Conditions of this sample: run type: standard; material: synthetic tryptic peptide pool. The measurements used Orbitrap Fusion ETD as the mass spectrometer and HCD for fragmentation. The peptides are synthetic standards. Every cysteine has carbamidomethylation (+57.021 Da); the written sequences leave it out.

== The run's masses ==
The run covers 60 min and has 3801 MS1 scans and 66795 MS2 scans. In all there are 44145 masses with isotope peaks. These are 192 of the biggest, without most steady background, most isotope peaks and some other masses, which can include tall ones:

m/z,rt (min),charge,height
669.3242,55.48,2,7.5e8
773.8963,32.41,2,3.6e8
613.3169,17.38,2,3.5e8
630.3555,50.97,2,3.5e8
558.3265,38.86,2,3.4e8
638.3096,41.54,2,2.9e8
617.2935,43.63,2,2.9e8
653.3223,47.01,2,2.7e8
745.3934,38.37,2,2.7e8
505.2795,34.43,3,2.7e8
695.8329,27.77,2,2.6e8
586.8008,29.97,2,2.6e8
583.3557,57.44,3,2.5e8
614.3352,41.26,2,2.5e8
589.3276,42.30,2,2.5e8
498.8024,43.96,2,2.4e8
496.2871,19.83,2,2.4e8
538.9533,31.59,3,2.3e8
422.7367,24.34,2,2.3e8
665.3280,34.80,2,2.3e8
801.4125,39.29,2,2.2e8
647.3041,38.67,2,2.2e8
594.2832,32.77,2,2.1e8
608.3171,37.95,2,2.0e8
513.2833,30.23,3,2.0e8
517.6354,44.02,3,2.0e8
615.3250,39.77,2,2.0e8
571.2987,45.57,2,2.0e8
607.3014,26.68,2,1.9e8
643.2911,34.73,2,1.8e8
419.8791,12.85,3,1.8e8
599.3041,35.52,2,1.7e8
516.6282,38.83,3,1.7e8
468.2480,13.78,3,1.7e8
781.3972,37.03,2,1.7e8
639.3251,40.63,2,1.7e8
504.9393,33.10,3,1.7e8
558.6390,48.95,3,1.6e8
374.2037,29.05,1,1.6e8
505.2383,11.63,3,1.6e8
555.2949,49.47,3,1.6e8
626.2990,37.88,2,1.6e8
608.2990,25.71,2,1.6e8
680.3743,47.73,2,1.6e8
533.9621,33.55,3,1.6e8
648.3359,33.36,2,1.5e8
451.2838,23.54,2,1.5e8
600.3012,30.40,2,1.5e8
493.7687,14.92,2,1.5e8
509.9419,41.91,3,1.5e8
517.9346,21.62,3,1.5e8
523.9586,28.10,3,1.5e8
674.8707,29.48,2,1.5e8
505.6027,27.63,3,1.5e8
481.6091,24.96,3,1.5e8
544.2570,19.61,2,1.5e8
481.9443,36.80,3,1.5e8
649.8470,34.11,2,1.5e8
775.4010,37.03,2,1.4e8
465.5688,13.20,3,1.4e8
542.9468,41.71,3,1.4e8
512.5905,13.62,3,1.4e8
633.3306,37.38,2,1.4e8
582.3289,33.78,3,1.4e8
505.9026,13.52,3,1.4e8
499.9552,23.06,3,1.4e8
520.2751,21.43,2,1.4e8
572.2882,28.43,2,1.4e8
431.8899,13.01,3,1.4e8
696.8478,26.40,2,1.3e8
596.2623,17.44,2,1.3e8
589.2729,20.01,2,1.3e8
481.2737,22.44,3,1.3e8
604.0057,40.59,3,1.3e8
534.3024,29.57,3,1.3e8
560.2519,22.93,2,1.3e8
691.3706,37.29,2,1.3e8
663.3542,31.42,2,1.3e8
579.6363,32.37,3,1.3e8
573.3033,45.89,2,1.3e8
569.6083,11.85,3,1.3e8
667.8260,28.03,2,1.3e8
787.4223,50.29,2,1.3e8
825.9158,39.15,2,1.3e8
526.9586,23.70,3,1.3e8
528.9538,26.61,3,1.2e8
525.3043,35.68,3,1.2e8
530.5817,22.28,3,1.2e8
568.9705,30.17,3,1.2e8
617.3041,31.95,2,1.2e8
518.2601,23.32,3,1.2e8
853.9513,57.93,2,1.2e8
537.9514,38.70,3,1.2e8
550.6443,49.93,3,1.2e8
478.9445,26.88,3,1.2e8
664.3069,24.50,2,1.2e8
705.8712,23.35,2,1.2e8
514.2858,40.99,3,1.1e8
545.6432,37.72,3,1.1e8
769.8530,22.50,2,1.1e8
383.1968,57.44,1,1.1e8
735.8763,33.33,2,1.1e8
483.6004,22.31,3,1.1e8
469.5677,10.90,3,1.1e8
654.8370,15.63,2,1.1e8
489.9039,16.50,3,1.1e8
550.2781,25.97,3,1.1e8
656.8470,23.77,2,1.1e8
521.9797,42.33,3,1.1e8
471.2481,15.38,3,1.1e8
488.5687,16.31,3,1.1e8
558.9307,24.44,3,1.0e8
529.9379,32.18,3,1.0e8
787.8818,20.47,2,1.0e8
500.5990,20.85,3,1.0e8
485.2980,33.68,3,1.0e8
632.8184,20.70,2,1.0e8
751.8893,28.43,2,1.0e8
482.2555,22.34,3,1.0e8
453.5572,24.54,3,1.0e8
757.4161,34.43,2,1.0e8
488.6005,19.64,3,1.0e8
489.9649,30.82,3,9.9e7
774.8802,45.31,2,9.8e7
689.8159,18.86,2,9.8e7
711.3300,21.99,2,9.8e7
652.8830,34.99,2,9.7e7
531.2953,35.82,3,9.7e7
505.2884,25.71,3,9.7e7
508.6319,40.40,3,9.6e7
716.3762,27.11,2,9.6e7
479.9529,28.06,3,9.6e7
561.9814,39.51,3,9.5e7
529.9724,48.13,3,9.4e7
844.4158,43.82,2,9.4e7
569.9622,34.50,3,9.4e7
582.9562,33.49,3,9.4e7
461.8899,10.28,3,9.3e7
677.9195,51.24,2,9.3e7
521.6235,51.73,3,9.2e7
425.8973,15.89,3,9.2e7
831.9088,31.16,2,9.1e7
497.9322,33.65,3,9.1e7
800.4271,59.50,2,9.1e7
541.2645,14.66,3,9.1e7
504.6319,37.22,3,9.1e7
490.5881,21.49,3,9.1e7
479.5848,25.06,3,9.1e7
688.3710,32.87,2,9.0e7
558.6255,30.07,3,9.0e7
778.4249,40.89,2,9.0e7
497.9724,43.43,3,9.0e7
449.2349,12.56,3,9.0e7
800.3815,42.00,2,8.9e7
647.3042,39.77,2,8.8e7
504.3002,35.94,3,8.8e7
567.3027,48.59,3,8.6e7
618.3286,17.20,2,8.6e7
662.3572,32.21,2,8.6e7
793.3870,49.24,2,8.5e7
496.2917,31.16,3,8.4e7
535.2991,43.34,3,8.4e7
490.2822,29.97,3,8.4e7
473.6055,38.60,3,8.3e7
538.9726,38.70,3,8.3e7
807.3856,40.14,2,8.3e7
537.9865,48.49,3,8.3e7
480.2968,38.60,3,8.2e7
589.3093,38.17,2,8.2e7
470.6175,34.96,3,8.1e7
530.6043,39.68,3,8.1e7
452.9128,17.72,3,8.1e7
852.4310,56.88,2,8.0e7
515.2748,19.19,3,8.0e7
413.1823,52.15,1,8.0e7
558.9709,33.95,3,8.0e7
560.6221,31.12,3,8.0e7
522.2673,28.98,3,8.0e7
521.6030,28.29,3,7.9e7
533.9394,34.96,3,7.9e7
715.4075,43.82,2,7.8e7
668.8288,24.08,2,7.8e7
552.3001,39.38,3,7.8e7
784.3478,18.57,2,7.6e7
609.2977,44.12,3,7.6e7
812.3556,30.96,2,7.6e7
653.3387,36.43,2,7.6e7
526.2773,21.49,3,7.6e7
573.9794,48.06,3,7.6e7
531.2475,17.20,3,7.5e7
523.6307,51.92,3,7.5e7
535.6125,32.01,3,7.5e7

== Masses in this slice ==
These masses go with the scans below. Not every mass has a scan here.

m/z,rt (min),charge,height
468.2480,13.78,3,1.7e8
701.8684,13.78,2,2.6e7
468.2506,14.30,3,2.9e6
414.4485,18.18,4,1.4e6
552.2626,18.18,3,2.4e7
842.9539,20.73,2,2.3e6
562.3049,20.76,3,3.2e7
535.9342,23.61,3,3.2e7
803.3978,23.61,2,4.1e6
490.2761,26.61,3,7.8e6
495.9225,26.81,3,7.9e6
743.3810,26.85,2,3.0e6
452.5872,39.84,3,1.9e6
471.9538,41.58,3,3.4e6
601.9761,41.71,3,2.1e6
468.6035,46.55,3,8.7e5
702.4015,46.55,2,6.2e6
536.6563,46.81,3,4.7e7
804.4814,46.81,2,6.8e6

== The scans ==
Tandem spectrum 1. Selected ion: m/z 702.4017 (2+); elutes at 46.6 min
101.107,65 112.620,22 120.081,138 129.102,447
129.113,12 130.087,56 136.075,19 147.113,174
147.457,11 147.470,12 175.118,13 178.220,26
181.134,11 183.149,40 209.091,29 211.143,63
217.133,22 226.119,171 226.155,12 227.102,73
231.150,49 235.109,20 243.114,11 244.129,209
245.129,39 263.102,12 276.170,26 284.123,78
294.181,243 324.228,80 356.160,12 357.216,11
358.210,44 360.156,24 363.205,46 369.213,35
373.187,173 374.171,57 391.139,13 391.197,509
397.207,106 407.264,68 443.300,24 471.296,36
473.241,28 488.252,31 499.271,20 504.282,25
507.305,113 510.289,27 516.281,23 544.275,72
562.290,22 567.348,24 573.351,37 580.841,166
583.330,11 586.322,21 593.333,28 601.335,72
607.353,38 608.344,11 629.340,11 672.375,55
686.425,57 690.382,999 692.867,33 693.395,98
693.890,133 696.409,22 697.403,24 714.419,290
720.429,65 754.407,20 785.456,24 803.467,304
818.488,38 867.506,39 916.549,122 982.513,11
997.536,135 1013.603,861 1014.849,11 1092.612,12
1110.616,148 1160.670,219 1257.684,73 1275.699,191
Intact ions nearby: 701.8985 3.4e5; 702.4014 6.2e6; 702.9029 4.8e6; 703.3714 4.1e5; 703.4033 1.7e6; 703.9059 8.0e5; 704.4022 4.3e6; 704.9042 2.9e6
Ion assignments: 101.11 a1; 120.08 Imm-F; 129.10 y1-18; 130.09 y1-17; 147.11 y1; 183.15 PI-28 internal; 211.14 PI internal; 217.13 FP-28 internal; 226.12 b2-18; 227.10 b2-17; 235.11 DF-28 internal; 244.13 b2; 245.13 FP internal; 263.10 DF internal; 276.17 y2-18; 284.12 PGE internal; 294.18 y2; 324.23 PIL internal; 358.21 FPI internal; 360.16 DFP internal; 363.21 a3; 373.19 b3-18; 374.17 b3-17; 391.20 b3; 397.21 LPGE internal; 407.26 y3; 471.30 FPIL internal; 473.24 DFPI internal; 488.25 b4; 499.27 b9(2+); 507.31 y9(2+); 544.28 PGEIF internal; 580.84 y10(2+); 583.33 b5-18; 593.33 y5; 601.34 b5; 607.35 PILPGE internal; 672.38 y6-18; 686.43 a6; 690.38 y6; 693.40 precursor-18(2+); 693.89 precursor-17(2+); 696.41 b6-18; 714.42 b6; 785.46 y7-18; 803.47 y7; 916.55 y8; 997.54 b9; 1013.60 y9; 1092.61 b10-18; 1110.62 b10; 1160.67 y10; 1257.68 b11; 1275.70 y11
Interpretation: KDFPILPGEIFK
Estimated probability: 0.99

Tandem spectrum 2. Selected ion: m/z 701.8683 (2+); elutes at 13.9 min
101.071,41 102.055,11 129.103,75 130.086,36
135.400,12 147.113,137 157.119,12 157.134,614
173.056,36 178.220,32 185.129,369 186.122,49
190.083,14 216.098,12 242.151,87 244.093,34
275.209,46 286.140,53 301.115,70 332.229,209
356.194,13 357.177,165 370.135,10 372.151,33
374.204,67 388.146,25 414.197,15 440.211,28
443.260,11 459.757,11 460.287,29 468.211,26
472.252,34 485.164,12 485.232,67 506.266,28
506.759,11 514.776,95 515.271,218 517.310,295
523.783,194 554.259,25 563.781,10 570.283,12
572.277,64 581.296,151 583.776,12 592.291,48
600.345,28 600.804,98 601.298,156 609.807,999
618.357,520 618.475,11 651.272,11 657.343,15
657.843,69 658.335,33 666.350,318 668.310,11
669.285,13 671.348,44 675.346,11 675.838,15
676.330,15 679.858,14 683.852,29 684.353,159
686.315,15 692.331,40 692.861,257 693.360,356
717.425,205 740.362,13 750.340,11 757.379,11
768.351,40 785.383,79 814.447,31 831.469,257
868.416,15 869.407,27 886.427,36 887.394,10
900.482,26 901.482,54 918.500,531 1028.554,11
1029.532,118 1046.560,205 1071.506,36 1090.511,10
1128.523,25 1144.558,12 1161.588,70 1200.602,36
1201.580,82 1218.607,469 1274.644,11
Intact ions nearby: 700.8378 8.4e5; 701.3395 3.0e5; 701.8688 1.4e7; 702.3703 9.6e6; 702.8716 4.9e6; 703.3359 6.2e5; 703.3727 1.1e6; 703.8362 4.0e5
Ion assignments: 101.07 Imm-Q; 129.10 y1-18; 130.09 y1-17; 147.11 y1; 157.13 a2; 173.06 GD internal; 185.13 b2; 186.12 GK internal; 216.10 QS internal; 242.15 b3; 244.09 DQ internal; 275.21 y2; 286.14 LGD internal; 301.12 GDQ internal; 332.23 y3; 357.18 b4; 388.15 GDQS internal; 414.20 LGDQ internal; 443.26 y4-17; 459.76 y9(2+); 460.29 y4; 468.21 b5-17; 485.23 b5; 514.78 y10-18(2+); 515.27 y10-17(2+); 517.31 y5; 523.78 y10(2+); 554.26 b6-18; 581.30 y11(2+); 600.35 y6-18; 600.80 y12-18(2+); 601.30 y12-17(2+); 609.81 y12(2+); 618.36 y6; 657.34 y13-18(2+); 666.35 y13(2+); 669.29 b7-17; 686.32 b7; 692.86 precursor-18(2+); 693.36 precursor-17(2+); 717.43 y7; 757.38 a8; 768.35 b8-17; 785.38 b8; 814.45 y8-17; 831.47 y8; 868.42 b9-18; 869.41 b9-17; 886.43 b9; 900.48 y9-18; 901.48 y9-17; 918.50 y9; 1028.55 y10-18; 1029.53 y10-17; 1046.56 y10; 1071.51 b11; 1128.52 b12; 1144.56 y11-17; 1161.59 y11; 1200.60 y12-18; 1201.58 y12-17; 1218.61 y12
Interpretation: ALGDQSNVTGQGKK
Estimated probability: 0.99

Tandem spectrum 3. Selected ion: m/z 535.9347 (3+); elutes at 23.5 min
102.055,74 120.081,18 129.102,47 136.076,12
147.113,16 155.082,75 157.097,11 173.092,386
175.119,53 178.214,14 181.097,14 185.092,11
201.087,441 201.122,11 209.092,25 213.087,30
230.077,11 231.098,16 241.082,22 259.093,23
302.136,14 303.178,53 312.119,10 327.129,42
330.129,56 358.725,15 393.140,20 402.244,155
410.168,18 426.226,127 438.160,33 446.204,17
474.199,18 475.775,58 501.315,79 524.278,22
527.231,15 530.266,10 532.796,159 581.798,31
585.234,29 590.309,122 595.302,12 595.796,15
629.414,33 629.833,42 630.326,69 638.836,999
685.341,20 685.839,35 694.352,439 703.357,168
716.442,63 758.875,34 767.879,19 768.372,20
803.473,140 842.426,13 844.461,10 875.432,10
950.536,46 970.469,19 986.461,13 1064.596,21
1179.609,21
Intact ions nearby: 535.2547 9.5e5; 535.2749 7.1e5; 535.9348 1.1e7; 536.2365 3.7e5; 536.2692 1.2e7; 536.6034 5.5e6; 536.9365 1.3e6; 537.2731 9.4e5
Ion assignments: 102.06 Imm-E; 120.08 Imm-F; 173.09 a2; 175.12 y1; 185.09 PD-28 internal; 201.09 b2; 213.09 PD internal; 230.08 DN internal; 231.10 EE-28 internal; 241.08 EE-18 internal; 259.09 EE internal; 302.14 a3; 303.18 y2; 312.12 b3-18; 327.13 PDN internal; 330.13 b3; 358.73 y6(2+); 402.24 y3; 426.23 y11(3+); 474.20 PDNF internal; 475.78 y8(2+); 501.32 y4; 524.28 y9-17(2+); 532.80 y9(2+); 581.80 y10-17(2+); 590.31 y10(2+); 629.41 y5; 629.83 y11-18(2+); 630.33 y11-17(2+); 638.84 y11(2+); 694.35 y12-18(2+); 703.36 y12(2+); 716.44 y6; 758.88 y13-18(2+); 767.88 y13(2+); 768.37 y13(2+) 13C; 803.47 y7; 950.54 y8; 1179.61 y10
Interpretation: AEEPDNFSSKVVQR
Estimated probability: 0.99

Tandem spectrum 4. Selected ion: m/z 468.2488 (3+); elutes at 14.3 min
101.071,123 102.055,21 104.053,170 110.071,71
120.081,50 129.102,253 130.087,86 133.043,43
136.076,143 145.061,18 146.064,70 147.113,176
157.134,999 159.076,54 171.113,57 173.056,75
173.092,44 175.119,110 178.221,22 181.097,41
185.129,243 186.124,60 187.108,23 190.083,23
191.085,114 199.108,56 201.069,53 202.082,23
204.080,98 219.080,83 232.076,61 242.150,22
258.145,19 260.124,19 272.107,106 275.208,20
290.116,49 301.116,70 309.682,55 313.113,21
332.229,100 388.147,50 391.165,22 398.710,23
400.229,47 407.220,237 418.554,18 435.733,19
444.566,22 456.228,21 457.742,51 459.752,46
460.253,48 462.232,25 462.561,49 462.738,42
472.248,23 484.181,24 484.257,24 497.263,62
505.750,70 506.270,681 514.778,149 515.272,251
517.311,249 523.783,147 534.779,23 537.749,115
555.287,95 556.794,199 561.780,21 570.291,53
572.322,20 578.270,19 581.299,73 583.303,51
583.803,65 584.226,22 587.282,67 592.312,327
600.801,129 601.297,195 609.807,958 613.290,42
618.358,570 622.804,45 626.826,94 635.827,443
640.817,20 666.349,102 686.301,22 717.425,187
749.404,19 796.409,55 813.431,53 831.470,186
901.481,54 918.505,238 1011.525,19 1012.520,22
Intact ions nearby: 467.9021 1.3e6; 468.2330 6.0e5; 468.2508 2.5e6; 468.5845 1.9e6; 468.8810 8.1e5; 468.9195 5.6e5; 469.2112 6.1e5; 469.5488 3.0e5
Same neutral mass as scan 2, in a different charge state and at about the same time. Recurring here: scan 2's y7, y8, y9, y9(2+), y10(2+), y11(2+), y12(2+) and y13(2+).
Ion assignments: 101.07 Imm-Q; 129.10 y1-18; 130.09 y1-17; 145.06 GD-28 internal; 147.11 y1; 157.13 a2; 159.08 TG internal; 171.11 LG internal; 173.06 GD internal; 185.13 b2; 186.12 GK internal; 202.08 SN internal; 242.15 b3; 258.15 VTG internal; 275.21 y2; 301.12 GDQ internal; 309.68 y6(2+); 332.23 y3; 388.15 GDQS internal; 444.57 y13(3+); 459.75 y9(2+); 460.25 y9(2+) 13C; 514.78 y10-18(2+); 515.27 y10-17(2+); 517.31 y5; 523.78 y10(2+); 581.30 y11(2+); 600.80 y12-18(2+); 601.30 y12-17(2+); 609.81 y12(2+); 618.36 y6; 666.35 y13(2+); 717.43 y7; 831.47 y8; 901.48 y9-17; 918.51 y9
Interpretation: ALGDQSNVTGQGKK
Estimated probability: 0.99
Likely also present: MSATPTPAGEGARR, charge 3, m/z 467.90; its peaks: 175.12 y1; 219.08 b2; 290.12 b3; 391.17 b4; 813.43 y8; 1011.53 y10

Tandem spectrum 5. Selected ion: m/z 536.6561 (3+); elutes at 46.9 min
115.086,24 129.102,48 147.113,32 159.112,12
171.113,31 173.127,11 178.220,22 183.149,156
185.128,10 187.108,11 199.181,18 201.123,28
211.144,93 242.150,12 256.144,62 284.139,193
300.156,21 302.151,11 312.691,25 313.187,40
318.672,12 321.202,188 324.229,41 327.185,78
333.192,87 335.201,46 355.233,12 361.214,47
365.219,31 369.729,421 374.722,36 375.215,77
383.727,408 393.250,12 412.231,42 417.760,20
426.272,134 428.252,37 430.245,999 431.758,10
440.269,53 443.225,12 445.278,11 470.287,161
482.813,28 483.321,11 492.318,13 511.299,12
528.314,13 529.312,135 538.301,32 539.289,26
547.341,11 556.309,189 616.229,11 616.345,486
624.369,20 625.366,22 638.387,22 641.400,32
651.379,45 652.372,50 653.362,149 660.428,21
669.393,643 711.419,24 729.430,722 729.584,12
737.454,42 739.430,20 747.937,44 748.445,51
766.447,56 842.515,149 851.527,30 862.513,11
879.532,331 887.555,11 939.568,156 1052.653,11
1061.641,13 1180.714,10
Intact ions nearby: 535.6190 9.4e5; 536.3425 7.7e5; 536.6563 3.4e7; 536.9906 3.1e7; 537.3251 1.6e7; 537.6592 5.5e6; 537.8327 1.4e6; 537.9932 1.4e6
Ion assignments: 129.10 y1-18; 147.11 y1; 159.11 SV-28 internal; 171.11 b2; 173.13 LS-28 internal; 183.15 LP-28 internal; 187.11 SV internal; 201.12 LS internal; 211.14 LP internal; 242.15 QL internal; 256.14 PW-28 internal; 284.14 PW internal; 300.16 b3; 324.23 LPI internal; 333.19 y2; 335.20 b6(2+); 365.22 y6(2+); 374.72 b7-18(2+); 375.22 b7-17(2+); 383.73 b7(2+); 412.23 y3-18; 428.25 b4; 430.25 y3; 431.76 b8-17(2+); 440.27 b8(2+); 443.23 GEKQ internal; 470.29 y8(2+); 511.30 y4-18; 528.31 a5; 529.31 y4; 538.30 b5-18; 556.31 b5; 616.35 y5; 638.39 b12(2+); 641.40 a6; 651.38 b6-18; 652.37 b6-17; 669.39 b6; 711.42 y6-18; 729.43 y6; 739.43 y13-17(2+); 747.94 y13(2+); 748.45 y13(2+) 13C; 766.45 b7; 842.52 y7; 851.53 a8; 879.53 b8; 939.57 y8; 1052.65 y9; 1061.64 b10-18; 1180.71 y10
Interpretation: LGEKQLPILSVPWK
Estimated probability: 0.99

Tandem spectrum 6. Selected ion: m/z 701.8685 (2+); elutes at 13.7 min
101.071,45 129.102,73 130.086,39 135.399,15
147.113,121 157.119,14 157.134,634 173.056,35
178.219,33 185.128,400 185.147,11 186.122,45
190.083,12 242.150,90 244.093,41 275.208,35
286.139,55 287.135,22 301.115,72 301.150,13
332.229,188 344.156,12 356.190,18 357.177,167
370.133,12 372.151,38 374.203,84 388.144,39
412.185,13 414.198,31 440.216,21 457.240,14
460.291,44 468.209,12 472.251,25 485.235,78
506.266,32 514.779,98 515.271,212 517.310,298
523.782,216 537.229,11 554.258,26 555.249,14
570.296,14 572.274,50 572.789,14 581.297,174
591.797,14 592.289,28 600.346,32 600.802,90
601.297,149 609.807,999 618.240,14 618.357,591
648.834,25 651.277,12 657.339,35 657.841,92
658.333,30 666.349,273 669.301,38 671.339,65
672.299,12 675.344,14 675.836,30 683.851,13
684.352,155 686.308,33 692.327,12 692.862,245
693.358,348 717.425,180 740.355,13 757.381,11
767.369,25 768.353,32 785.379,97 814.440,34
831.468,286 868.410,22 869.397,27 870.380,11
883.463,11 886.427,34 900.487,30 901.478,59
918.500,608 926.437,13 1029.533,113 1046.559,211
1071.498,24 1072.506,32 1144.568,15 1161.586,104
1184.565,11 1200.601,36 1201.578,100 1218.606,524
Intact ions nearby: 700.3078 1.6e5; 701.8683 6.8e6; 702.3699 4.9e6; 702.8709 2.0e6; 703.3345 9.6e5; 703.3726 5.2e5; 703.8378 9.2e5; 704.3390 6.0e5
The same precursor as scan 2 and at about the same time. Recurring here: that scan's y9, y10, y10(2+), y11, y11(2+), y12, y12(2+) and y13(2+).
Ion assignments: 101.07 Imm-Q; 129.10 y1-18; 130.09 y1-17; 147.11 y1; 157.13 a2; 173.06 GD internal; 185.13 b2; 186.12 GK internal; 242.15 b3; 244.09 DQ internal; 275.21 y2; 286.14 LGD internal; 287.14 TGQ internal; 301.12 GDQ internal; 301.15 SNV internal; 332.23 y3; 344.16 TGQG internal; 357.18 b4; 388.14 GDQS internal; 414.20 LGDQ internal; 457.24 a5; 460.29 y4; 468.21 b5-17; 485.24 b5; 514.78 y10-18(2+); 515.27 y10-17(2+); 517.31 y5; 523.78 y10(2+); 554.26 b6-18; 572.79 y11-17(2+); 581.30 y11(2+); 600.35 y6-18; 600.80 y12-18(2+); 601.30 y12-17(2+); 609.81 y12(2+); 618.36 y6; 657.34 y13-18(2+); 657.84 y13-17(2+); 658.33 y13-17(2+) 13C; 666.35 y13(2+); 686.31 b7; 692.86 precursor-18(2+); 693.36 precursor-17(2+); 717.43 y7; 757.38 a8; 767.37 b8-18; 768.35 b8-17; 785.38 b8; 814.44 y8-17; 831.47 y8; 868.41 b9-18; 869.40 b9-17; 886.43 b9; 900.49 y9-18; 901.48 y9-17; 918.50 y9; 1029.53 y10-17; 1046.56 y10; 1071.50 b11; 1072.51 b11 13C; 1144.57 y11-17; 1161.59 y11; 1200.60 y12-18; 1201.58 y12-17; 1218.61 y12
Interpretation: ALGDQSNVTGQGKK
Estimated probability: 0.99

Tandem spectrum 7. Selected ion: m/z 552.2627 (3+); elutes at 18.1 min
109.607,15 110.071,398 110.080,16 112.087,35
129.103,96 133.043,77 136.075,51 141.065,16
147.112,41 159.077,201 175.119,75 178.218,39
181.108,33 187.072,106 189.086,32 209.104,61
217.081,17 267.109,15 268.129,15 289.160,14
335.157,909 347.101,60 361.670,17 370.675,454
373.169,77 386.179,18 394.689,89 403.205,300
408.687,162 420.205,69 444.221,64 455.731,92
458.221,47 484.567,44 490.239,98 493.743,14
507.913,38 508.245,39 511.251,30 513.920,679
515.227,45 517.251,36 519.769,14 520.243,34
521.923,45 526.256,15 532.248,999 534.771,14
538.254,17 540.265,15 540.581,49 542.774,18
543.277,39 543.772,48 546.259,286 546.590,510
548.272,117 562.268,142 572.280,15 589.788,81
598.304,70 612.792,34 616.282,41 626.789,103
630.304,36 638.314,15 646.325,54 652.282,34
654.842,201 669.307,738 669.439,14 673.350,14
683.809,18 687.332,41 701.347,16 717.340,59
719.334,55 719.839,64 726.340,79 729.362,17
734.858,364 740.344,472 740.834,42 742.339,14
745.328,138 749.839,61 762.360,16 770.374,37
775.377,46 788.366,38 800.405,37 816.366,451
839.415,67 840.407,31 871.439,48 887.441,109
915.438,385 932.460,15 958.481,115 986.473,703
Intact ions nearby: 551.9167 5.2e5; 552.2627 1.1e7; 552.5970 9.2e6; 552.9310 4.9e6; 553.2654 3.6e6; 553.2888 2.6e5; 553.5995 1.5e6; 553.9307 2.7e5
Ion assignments: 110.07 Imm-H; 112.09 Imm-R-17; 133.04 Imm-C(cam); 159.08 a2; 175.12 y1; 181.11 AH-28 internal; 187.07 b2; 209.10 AH internal; 267.11 HE internal; 289.16 y2; 335.16 y5(2+); 347.10 b3; 361.67 y6-18(2+); 370.68 y6(2+); 373.17 b6(2+); 386.18 y3-17; 403.21 y3; 408.69 b7(2+); 420.21 y7(2+); 455.73 y8(2+); 458.22 b8(2+); 490.24 y12(3+); 493.74 b9(2+); 513.92 y13(3+); 515.23 y4-17; 520.24 y9(2+); 532.25 y4; 546.26 precursor-18(3+); 546.59 precursor-17(3+); 562.27 b10(2+); 589.79 y10-17(2+); 598.30 y10(2+); 616.28 b5; 626.79 b11(2+); 646.33 y11-17(2+); 652.28 y5-17; 654.84 y11(2+); 669.31 y5; 683.81 b12(2+); 717.34 a6; 726.34 y12-17(2+); 734.86 y12(2+); 740.34 y6; 740.83 b13(2+); 745.33 b6; 770.37 y13(2+); 788.37 a7; 816.37 b7; 839.42 y7; 840.41 y7 13C; 887.44 a8; 915.44 b8; 958.48 a9; 986.47 b9
Interpretation: DACLREAVAHENNR
Estimated probability: 0.99

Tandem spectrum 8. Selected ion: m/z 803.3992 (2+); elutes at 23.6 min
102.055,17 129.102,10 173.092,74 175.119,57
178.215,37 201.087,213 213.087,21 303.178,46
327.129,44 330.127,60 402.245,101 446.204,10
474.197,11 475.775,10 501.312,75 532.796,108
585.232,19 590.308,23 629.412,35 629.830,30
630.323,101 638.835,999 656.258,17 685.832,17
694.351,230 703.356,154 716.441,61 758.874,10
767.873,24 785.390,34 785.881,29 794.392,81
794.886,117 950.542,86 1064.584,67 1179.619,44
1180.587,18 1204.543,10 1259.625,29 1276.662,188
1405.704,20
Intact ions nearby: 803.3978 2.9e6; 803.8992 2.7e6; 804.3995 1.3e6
The same neutral mass as scan 3, in a different charge state and at about the same time. Recurring here: that scan's y8, y8(2+), y9(2+), y10, y10(2+), y11(2+), y12(2+) and y13(2+).
Ion assignments: 102.06 Imm-E; 173.09 a2; 175.12 y1; 201.09 b2; 213.09 PD internal; 303.18 y2; 327.13 PDN internal; 330.13 b3; 402.25 y3; 474.20 PDNF internal; 475.78 y8(2+); 501.31 y4; 532.80 y9(2+); 590.31 y10(2+); 629.41 y5; 629.83 y11-18(2+); 630.32 y11-17(2+); 638.84 y11(2+); 656.26 b6; 694.35 y12-18(2+); 703.36 y12(2+); 716.44 y6; 758.87 y13-18(2+); 767.87 y13(2+); 794.39 precursor-18(2+); 794.89 precursor-17(2+); 950.54 y8; 1064.58 y9; 1179.62 y10; 1204.54 b11; 1276.66 y11; 1405.70 y12
Interpretation: AEEPDNFSSKVVQR
Estimated probability: 0.99

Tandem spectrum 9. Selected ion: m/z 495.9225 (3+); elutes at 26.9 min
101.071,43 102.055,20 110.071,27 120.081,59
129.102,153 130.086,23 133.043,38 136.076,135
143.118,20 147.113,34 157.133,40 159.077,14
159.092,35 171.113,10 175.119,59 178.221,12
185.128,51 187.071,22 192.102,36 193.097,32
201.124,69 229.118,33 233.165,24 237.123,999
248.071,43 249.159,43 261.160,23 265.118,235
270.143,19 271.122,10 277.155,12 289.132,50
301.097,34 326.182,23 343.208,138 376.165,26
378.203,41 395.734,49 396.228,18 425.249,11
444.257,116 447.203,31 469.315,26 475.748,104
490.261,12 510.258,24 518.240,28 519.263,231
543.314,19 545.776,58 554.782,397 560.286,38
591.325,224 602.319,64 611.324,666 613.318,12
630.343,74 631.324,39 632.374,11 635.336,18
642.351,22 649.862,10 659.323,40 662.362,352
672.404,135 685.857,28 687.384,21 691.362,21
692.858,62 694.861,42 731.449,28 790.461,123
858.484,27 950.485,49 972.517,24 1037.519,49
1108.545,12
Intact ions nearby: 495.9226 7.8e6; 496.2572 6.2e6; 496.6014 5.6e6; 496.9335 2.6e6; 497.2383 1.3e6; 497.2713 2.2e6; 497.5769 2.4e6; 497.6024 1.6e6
Ion assignments: 120.08 Imm-F; 133.04 Imm-C(cam); 136.08 Imm-Y; 157.13 LA-28 internal; 159.08 AS internal; 175.12 y1; 185.13 LA internal; 237.12 a2; 248.07 SC internal; 249.16 YL-28 internal; 265.12 b2; 270.14 TPA internal; 277.16 YL internal; 289.13 CK internal; 326.18 y3-17; 343.21 y3; 376.17 SCK internal; 378.20 b3; 395.73 y7(2+); 396.23 y7(2+) 13C; 444.26 y4; 447.20 ASCK internal; 475.75 y8(2+); 510.26 y9-18(2+); 519.26 y9(2+); 545.78 y10-18(2+); 554.78 y10(2+); 591.33 y5; 602.32 y11-18(2+); 611.32 y11(2+); 662.36 y6; 692.86 y12(2+); 790.46 y7; 950.49 y8; 1037.52 y9
Interpretation: TYLASCKAFTPAR
Estimated probability: 0.99

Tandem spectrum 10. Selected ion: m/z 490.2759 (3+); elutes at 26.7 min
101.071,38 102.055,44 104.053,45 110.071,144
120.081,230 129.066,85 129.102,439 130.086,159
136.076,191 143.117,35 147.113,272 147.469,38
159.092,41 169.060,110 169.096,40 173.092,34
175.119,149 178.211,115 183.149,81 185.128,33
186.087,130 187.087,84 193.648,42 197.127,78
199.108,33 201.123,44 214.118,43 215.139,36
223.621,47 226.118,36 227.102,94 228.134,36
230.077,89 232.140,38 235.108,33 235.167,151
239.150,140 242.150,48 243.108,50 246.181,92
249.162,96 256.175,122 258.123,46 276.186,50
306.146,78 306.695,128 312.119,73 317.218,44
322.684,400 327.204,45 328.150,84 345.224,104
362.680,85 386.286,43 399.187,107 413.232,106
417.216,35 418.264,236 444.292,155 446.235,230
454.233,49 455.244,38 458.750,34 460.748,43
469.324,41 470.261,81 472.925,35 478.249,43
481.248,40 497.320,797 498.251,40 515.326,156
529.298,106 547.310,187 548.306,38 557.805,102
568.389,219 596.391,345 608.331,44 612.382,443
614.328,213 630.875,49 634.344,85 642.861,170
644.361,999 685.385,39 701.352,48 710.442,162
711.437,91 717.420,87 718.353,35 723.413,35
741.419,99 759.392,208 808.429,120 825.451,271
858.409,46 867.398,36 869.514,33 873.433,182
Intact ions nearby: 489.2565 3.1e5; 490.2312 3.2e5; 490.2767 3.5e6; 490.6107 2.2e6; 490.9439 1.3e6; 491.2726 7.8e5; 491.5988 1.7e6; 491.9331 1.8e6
Ion assignments: 101.07 Imm-Q; 102.06 Imm-E; 120.08 b2-17(2+); 129.10 y1-18; 130.09 y1-17; 147.11 y1; 173.09 TA internal; 185.13 b3(2+); 199.11 PE-28 internal; 201.12 y4-17(2+); 214.12 VN internal; 227.10 PE internal; 228.13 QV internal; 230.08 ND internal; 239.15 b2-17; 242.15 LQ internal; 246.18 y2; 249.16 b4(2+); 256.18 b2; 317.22 y3; 322.68 y6(2+); 328.15 PET internal; 399.19 PETA internal; 413.23 b7(2+); 418.26 y4; 469.32 a4; 478.25 y9-17(2+); 497.32 b4; 498.25 PETAV internal; 529.30 y5-18; 547.31 y5; 548.31 y5 13C; 568.39 a5; 596.39 b5; 644.36 y6; 685.39 y12(2+); 710.44 b6; 711.44 b6 13C; 759.39 y7; 808.43 b7-17; 825.45 b7; 873.43 y8
Interpretation: VRLQVNDPETAVK
Estimated probability: 0.99

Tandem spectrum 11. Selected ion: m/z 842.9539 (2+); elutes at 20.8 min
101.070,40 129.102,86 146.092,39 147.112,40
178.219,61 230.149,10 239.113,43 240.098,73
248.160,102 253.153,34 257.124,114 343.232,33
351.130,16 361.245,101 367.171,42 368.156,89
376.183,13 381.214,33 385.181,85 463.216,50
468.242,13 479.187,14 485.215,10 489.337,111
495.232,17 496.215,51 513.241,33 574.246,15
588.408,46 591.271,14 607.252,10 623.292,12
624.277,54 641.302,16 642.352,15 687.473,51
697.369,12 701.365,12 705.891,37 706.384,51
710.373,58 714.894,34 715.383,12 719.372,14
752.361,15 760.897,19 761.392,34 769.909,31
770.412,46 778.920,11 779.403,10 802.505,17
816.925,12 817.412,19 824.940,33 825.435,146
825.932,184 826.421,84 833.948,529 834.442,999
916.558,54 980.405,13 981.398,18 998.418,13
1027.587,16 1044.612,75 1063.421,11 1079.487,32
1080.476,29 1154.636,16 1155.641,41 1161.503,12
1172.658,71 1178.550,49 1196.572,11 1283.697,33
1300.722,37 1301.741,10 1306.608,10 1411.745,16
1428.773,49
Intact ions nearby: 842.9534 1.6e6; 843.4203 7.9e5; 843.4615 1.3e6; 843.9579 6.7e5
Ion assignments: 101.07 a1; 129.10 y1-18; 147.11 y1; 230.15 y2-18; 239.11 b2-18; 240.10 b2-17; 248.16 y2; 257.12 b2; 343.23 y3-18; 361.25 y3; 367.17 b3-18; 368.16 b3-17; 385.18 b3; 489.34 y4; 495.23 b4-18; 496.22 b4-17; 513.24 b4; 588.41 y5; 623.29 b5-18; 624.28 b5-17; 641.30 b5; 642.35 y11-17(2+); 687.47 y6; 705.89 y12-18(2+); 706.38 y12-17(2+); 710.37 b12-18(2+); 714.89 y12(2+); 719.37 b12(2+); 760.90 b13-18(2+); 761.39 b13-17(2+); 769.91 b13(2+); 770.41 y13-17(2+); 778.92 y13(2+); 802.51 y7; 833.95 precursor-18(2+); 834.44 precursor-17(2+); 916.56 y8; 980.41 b8-18; 981.40 b8-17; 998.42 b8; 1027.59 y9-17; 1044.61 y9; 1079.49 b9-18; 1080.48 b9-17; 1154.64 y10-18; 1155.64 y10-17; 1172.66 y10; 1178.55 b10-18; 1196.57 b10; 1283.70 y11-17; 1300.72 y11; 1301.74 y11 13C; 1411.75 y12-17; 1428.77 y12
Interpretation: QQQQQQNDVVKLTK
Estimated probability: 0.99

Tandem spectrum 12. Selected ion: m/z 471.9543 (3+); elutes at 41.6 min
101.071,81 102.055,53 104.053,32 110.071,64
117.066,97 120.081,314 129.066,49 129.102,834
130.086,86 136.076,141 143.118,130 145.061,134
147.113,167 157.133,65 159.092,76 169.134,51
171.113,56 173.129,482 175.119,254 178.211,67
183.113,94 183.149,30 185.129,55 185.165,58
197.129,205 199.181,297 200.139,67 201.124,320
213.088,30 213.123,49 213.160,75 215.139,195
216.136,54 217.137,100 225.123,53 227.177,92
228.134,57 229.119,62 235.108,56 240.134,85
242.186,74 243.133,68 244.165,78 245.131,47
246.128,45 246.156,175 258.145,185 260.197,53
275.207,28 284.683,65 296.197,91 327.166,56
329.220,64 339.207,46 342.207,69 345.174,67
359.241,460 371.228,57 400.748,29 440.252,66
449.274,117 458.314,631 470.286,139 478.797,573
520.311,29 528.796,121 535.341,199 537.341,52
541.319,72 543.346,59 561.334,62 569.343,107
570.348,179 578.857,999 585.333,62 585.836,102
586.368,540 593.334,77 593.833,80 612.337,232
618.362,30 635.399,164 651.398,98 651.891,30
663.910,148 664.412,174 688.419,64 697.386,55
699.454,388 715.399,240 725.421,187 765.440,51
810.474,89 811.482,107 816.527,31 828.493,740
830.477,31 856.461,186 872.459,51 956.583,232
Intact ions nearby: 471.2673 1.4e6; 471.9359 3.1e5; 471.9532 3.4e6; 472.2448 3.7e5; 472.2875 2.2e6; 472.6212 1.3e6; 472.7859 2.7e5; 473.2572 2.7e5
Ion assignments: 101.07 Imm-Q; 102.06 Imm-E; 117.07 a2; 143.12 GI-28 internal; 145.06 b2; 157.13 LA-28 internal; 171.11 GI internal; 173.13 IS-28 internal; 175.12 y1; 183.11 IS-18 internal; 185.13 LA internal; 185.17 VL-28 internal; 200.14 QV-28 internal; 201.12 IS internal; 213.16 VL internal; 215.14 EI-28 internal; 225.12 EI-18 internal; 228.13 QV internal; 240.13 b3-18; 242.19 LK internal; 243.13 EI internal; 246.16 y2; 258.15 b3; 327.17 b4-18; 329.22 SLK internal; 345.17 b4; 359.24 y3; 371.23 LKE internal; 440.25 b5-18; 470.29 y8-17(2+); 478.80 y8(2+); 535.34 y9(2+); 570.35 y10-17(2+); 578.86 y10(2+); 635.40 y11(2+); 663.91 y12(2+); 664.41 y12(2+) 13C; 697.39 b7-18; 699.45 y6; 715.40 b7; 810.47 b8-18; 956.58 y8
Interpretation: SGISLKEIQVLAR
Estimated probability: 0.99

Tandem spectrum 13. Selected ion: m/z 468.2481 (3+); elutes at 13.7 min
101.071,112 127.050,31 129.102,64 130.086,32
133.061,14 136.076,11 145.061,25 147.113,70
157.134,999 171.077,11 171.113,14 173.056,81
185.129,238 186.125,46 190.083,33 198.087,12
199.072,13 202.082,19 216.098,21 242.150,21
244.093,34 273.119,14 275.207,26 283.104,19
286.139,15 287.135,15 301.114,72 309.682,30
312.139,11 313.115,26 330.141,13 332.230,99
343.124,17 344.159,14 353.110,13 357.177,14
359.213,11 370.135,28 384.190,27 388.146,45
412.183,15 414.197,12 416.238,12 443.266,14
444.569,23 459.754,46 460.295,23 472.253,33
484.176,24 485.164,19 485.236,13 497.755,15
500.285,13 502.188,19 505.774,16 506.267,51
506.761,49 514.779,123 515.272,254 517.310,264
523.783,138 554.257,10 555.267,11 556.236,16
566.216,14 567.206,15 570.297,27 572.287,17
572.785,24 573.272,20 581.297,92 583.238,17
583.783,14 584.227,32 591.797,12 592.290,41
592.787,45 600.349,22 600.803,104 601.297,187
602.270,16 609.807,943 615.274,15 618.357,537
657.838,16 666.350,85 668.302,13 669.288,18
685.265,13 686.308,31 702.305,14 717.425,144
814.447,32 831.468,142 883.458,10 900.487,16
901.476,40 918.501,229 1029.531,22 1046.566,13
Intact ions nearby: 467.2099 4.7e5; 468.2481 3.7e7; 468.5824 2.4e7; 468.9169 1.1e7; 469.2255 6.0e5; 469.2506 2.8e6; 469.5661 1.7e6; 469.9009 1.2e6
The same neutral mass as scan 6, in a different charge state and at about the same time. The peaks in common include scan 6's y7, y8, y9, y10, y10(2+), y11(2+), y12(2+) and y13(2+).
Ion assignments: 101.07 Imm-Q; 129.10 y1-18; 130.09 y1-17; 145.06 GD-28 internal; 147.11 y1; 157.13 a2; 171.11 LG internal; 173.06 GD internal; 185.13 b2; 186.13 GK internal; 198.09 QS-18 internal; 202.08 SN internal; 216.10 QS internal; 242.15 b3; 244.09 DQ internal; 275.21 y2; 286.14 LGD internal; 287.14 TGQ internal; 301.11 GDQ internal; 309.68 y6(2+); 330.14 QSN internal; 332.23 y3; 344.16 TGQG internal; 357.18 b4; 359.21 y7(2+); 388.15 GDQS internal; 414.20 LGDQ internal; 416.24 y8(2+); 443.27 y4-17; 444.57 y13(3+); 459.75 y9(2+); 485.24 b5; 500.29 y5-17; 514.78 y10-18(2+); 515.27 y10-17(2+); 517.31 y5; 523.78 y10(2+); 554.26 b6-18; 572.79 y11-17(2+); 581.30 y11(2+); 600.35 y6-18; 600.80 y12-18(2+); 601.30 y12-17(2+); 609.81 y12(2+); 618.36 y6; 657.84 y13-17(2+); 666.35 y13(2+); 668.30 b7-18; 669.29 b7-17; 686.31 b7; 717.43 y7; 814.45 y8-17; 831.47 y8; 900.49 y9-18; 901.48 y9-17; 918.50 y9; 1029.53 y10-17; 1046.57 y10
Interpretation: ALGDQSNVTGQGKK
Estimated probability: 0.99

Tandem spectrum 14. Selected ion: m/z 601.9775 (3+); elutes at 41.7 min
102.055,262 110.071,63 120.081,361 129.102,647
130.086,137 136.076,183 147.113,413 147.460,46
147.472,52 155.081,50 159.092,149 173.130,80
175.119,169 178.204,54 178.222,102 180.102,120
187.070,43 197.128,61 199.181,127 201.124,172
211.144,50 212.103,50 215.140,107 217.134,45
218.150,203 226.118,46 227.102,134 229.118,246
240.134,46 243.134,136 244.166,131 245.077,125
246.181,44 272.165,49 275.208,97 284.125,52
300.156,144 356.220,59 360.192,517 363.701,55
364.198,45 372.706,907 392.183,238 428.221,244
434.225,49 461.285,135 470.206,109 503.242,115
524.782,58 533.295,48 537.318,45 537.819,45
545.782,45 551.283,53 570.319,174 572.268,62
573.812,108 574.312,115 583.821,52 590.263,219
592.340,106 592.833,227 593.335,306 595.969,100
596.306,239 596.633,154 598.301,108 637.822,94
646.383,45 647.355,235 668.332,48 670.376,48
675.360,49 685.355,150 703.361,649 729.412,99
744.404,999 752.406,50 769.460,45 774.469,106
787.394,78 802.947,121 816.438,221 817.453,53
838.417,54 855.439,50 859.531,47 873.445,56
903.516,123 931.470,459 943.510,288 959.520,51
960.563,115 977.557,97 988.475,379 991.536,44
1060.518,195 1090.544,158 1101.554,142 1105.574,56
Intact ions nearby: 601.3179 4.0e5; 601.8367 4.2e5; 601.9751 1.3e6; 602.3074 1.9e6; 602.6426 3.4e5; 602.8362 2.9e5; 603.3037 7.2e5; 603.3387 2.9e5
Ion assignments: 102.06 Imm-E; 129.10 y1-18; 130.09 y1-17; 147.11 y1; 155.08 PG internal; 159.09 Imm-W; 173.13 SI-28 internal; 187.07 GE internal; 201.12 SI internal; 227.10 EP internal; 229.12 LD internal; 245.08 DE internal; 275.21 y2; 284.13 EPG internal; 363.70 y6-18(2+); 364.20 y6-17(2+); 372.71 y6(2+); 428.22 y7-18(2+); 461.29 y3; 470.21 PGEW internal; 503.24 b4; 551.28 y9(2+); 572.27 b5-18; 595.97 precursor-18(3+); 596.31 precursor-17(3+); 596.63 precursor-17(3+) 13C; 598.30 PGEWK internal; 647.36 y5; 675.36 a6; 685.36 b6-18; 703.36 b6; 744.40 y6; 816.44 b7; 817.45 b7 13C; 838.42 y14(2+); 855.44 y7-18; 873.45 y7; 931.47 b8; 988.48 y8; 1060.52 b9; 1101.55 y9
Interpretation: KGWMSILDEPGEWKK
Estimated probability: 0.99

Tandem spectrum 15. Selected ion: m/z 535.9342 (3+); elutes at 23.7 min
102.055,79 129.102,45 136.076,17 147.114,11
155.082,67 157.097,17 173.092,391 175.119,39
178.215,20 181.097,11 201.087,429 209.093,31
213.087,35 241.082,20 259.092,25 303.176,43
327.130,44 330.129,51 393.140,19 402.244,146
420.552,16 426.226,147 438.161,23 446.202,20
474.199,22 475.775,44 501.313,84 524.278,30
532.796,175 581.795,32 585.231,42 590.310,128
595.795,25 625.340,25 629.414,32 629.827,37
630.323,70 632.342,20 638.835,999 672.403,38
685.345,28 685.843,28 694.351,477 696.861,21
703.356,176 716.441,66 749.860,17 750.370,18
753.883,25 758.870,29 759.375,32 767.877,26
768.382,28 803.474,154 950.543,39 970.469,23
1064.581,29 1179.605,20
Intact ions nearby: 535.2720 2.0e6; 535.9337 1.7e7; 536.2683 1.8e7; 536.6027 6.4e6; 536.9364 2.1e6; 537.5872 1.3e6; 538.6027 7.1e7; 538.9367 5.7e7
Same precursor as scan 3 and at about the same time. The peaks in common include scan 3's y8(2+), y9(2+), y10, y10(2+), y11(2+), y11(3+), y12(2+) and y13(2+).
Ion assignments: 102.06 Imm-E; 173.09 a2; 175.12 y1; 201.09 b2; 213.09 PD internal; 241.08 EE-18 internal; 259.09 EE internal; 303.18 y2; 327.13 PDN internal; 330.13 b3; 402.24 y3; 426.23 y11(3+); 474.20 PDNF internal; 475.78 y8(2+); 501.31 y4; 524.28 y9-17(2+); 532.80 y9(2+); 581.80 y10-17(2+); 590.31 y10(2+); 629.41 y5; 629.83 y11-18(2+); 630.32 y11-17(2+); 638.84 y11(2+); 694.35 y12-18(2+); 703.36 y12(2+); 716.44 y6; 758.87 y13-18(2+); 759.38 y13-18(2+) 13C; 767.88 y13(2+); 768.38 y13(2+) 13C; 803.47 y7; 950.54 y8; 1064.58 y9; 1179.61 y10
Interpretation: AEEPDNFSSKVVQR
Estimated probability: 0.99

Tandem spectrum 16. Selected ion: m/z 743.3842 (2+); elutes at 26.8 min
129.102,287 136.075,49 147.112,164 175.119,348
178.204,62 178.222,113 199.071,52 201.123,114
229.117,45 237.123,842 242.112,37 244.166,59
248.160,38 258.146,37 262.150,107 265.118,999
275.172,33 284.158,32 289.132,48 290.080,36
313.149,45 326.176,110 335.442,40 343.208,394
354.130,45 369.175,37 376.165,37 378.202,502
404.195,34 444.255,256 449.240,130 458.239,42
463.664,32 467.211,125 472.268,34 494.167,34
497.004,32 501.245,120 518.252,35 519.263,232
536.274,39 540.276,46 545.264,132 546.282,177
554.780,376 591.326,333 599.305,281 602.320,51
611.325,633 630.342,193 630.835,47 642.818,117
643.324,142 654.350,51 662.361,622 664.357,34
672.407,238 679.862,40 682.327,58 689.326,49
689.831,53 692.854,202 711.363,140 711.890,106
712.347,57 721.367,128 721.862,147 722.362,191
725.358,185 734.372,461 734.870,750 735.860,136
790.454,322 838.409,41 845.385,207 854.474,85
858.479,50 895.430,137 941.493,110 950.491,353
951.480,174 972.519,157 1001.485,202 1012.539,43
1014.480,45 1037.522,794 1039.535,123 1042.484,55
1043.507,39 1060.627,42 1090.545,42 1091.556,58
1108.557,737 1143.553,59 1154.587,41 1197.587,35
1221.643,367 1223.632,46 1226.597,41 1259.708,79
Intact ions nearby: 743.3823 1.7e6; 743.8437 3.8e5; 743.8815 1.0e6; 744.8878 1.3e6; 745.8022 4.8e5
The same neutral mass as scan 9, in a different charge state and at about the same time. The peaks in common include that scan's y6, y7, y8, y9, y9(2+), y10(2+), y11(2+) and y12(2+).
Ion assignments: 136.08 Imm-Y; 175.12 y1; 237.12 a2; 265.12 b2; 289.13 CK internal; 326.18 y3-17; 343.21 y3; 376.17 SCK internal; 378.20 b3; 404.20 b7-17(2+); 444.26 y4; 449.24 b4; 519.26 y9(2+); 536.27 b5; 554.78 y10(2+); 591.33 y5; 602.32 y11-18(2+); 611.33 y11(2+); 662.36 y6; 692.85 y12(2+); 734.37 precursor-18(2+); 734.87 precursor-17(2+); 790.45 y7; 895.43 b8; 950.49 y8; 951.48 y8 13C; 1037.52 y9; 1090.55 y10-18; 1108.56 y10; 1143.55 b10; 1221.64 y11
Interpretation: TYLASCKAFTPAR
Estimated probability: 0.99

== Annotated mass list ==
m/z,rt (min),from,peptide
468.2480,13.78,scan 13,ALGDQSNVTGQGKK
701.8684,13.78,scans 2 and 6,ALGDQSNVTGQGKK
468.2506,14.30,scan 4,ALGDQSNVTGQGKK
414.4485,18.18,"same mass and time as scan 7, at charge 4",DACLREAVAHENNR
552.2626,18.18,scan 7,DACLREAVAHENNR
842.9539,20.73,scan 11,QQQQQQNDVVKLTK
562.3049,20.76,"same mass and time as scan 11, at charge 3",QQQQQQNDVVKLTK
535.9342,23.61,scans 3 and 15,AEEPDNFSSKVVQR
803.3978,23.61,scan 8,AEEPDNFSSKVVQR
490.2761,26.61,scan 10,VRLQVNDPETAVK
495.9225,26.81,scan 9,TYLASCKAFTPAR
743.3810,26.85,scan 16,TYLASCKAFTPAR
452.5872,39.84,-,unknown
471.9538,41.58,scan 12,SGISLKEIQVLAR
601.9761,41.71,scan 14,KGWMSILDEPGEWKK
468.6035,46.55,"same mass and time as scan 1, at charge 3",KDFPILPGEIFK
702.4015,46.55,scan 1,KDFPILPGEIFK
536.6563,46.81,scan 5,LGEKQLPILSVPWK
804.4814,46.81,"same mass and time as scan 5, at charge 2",LGEKQLPILSVPWK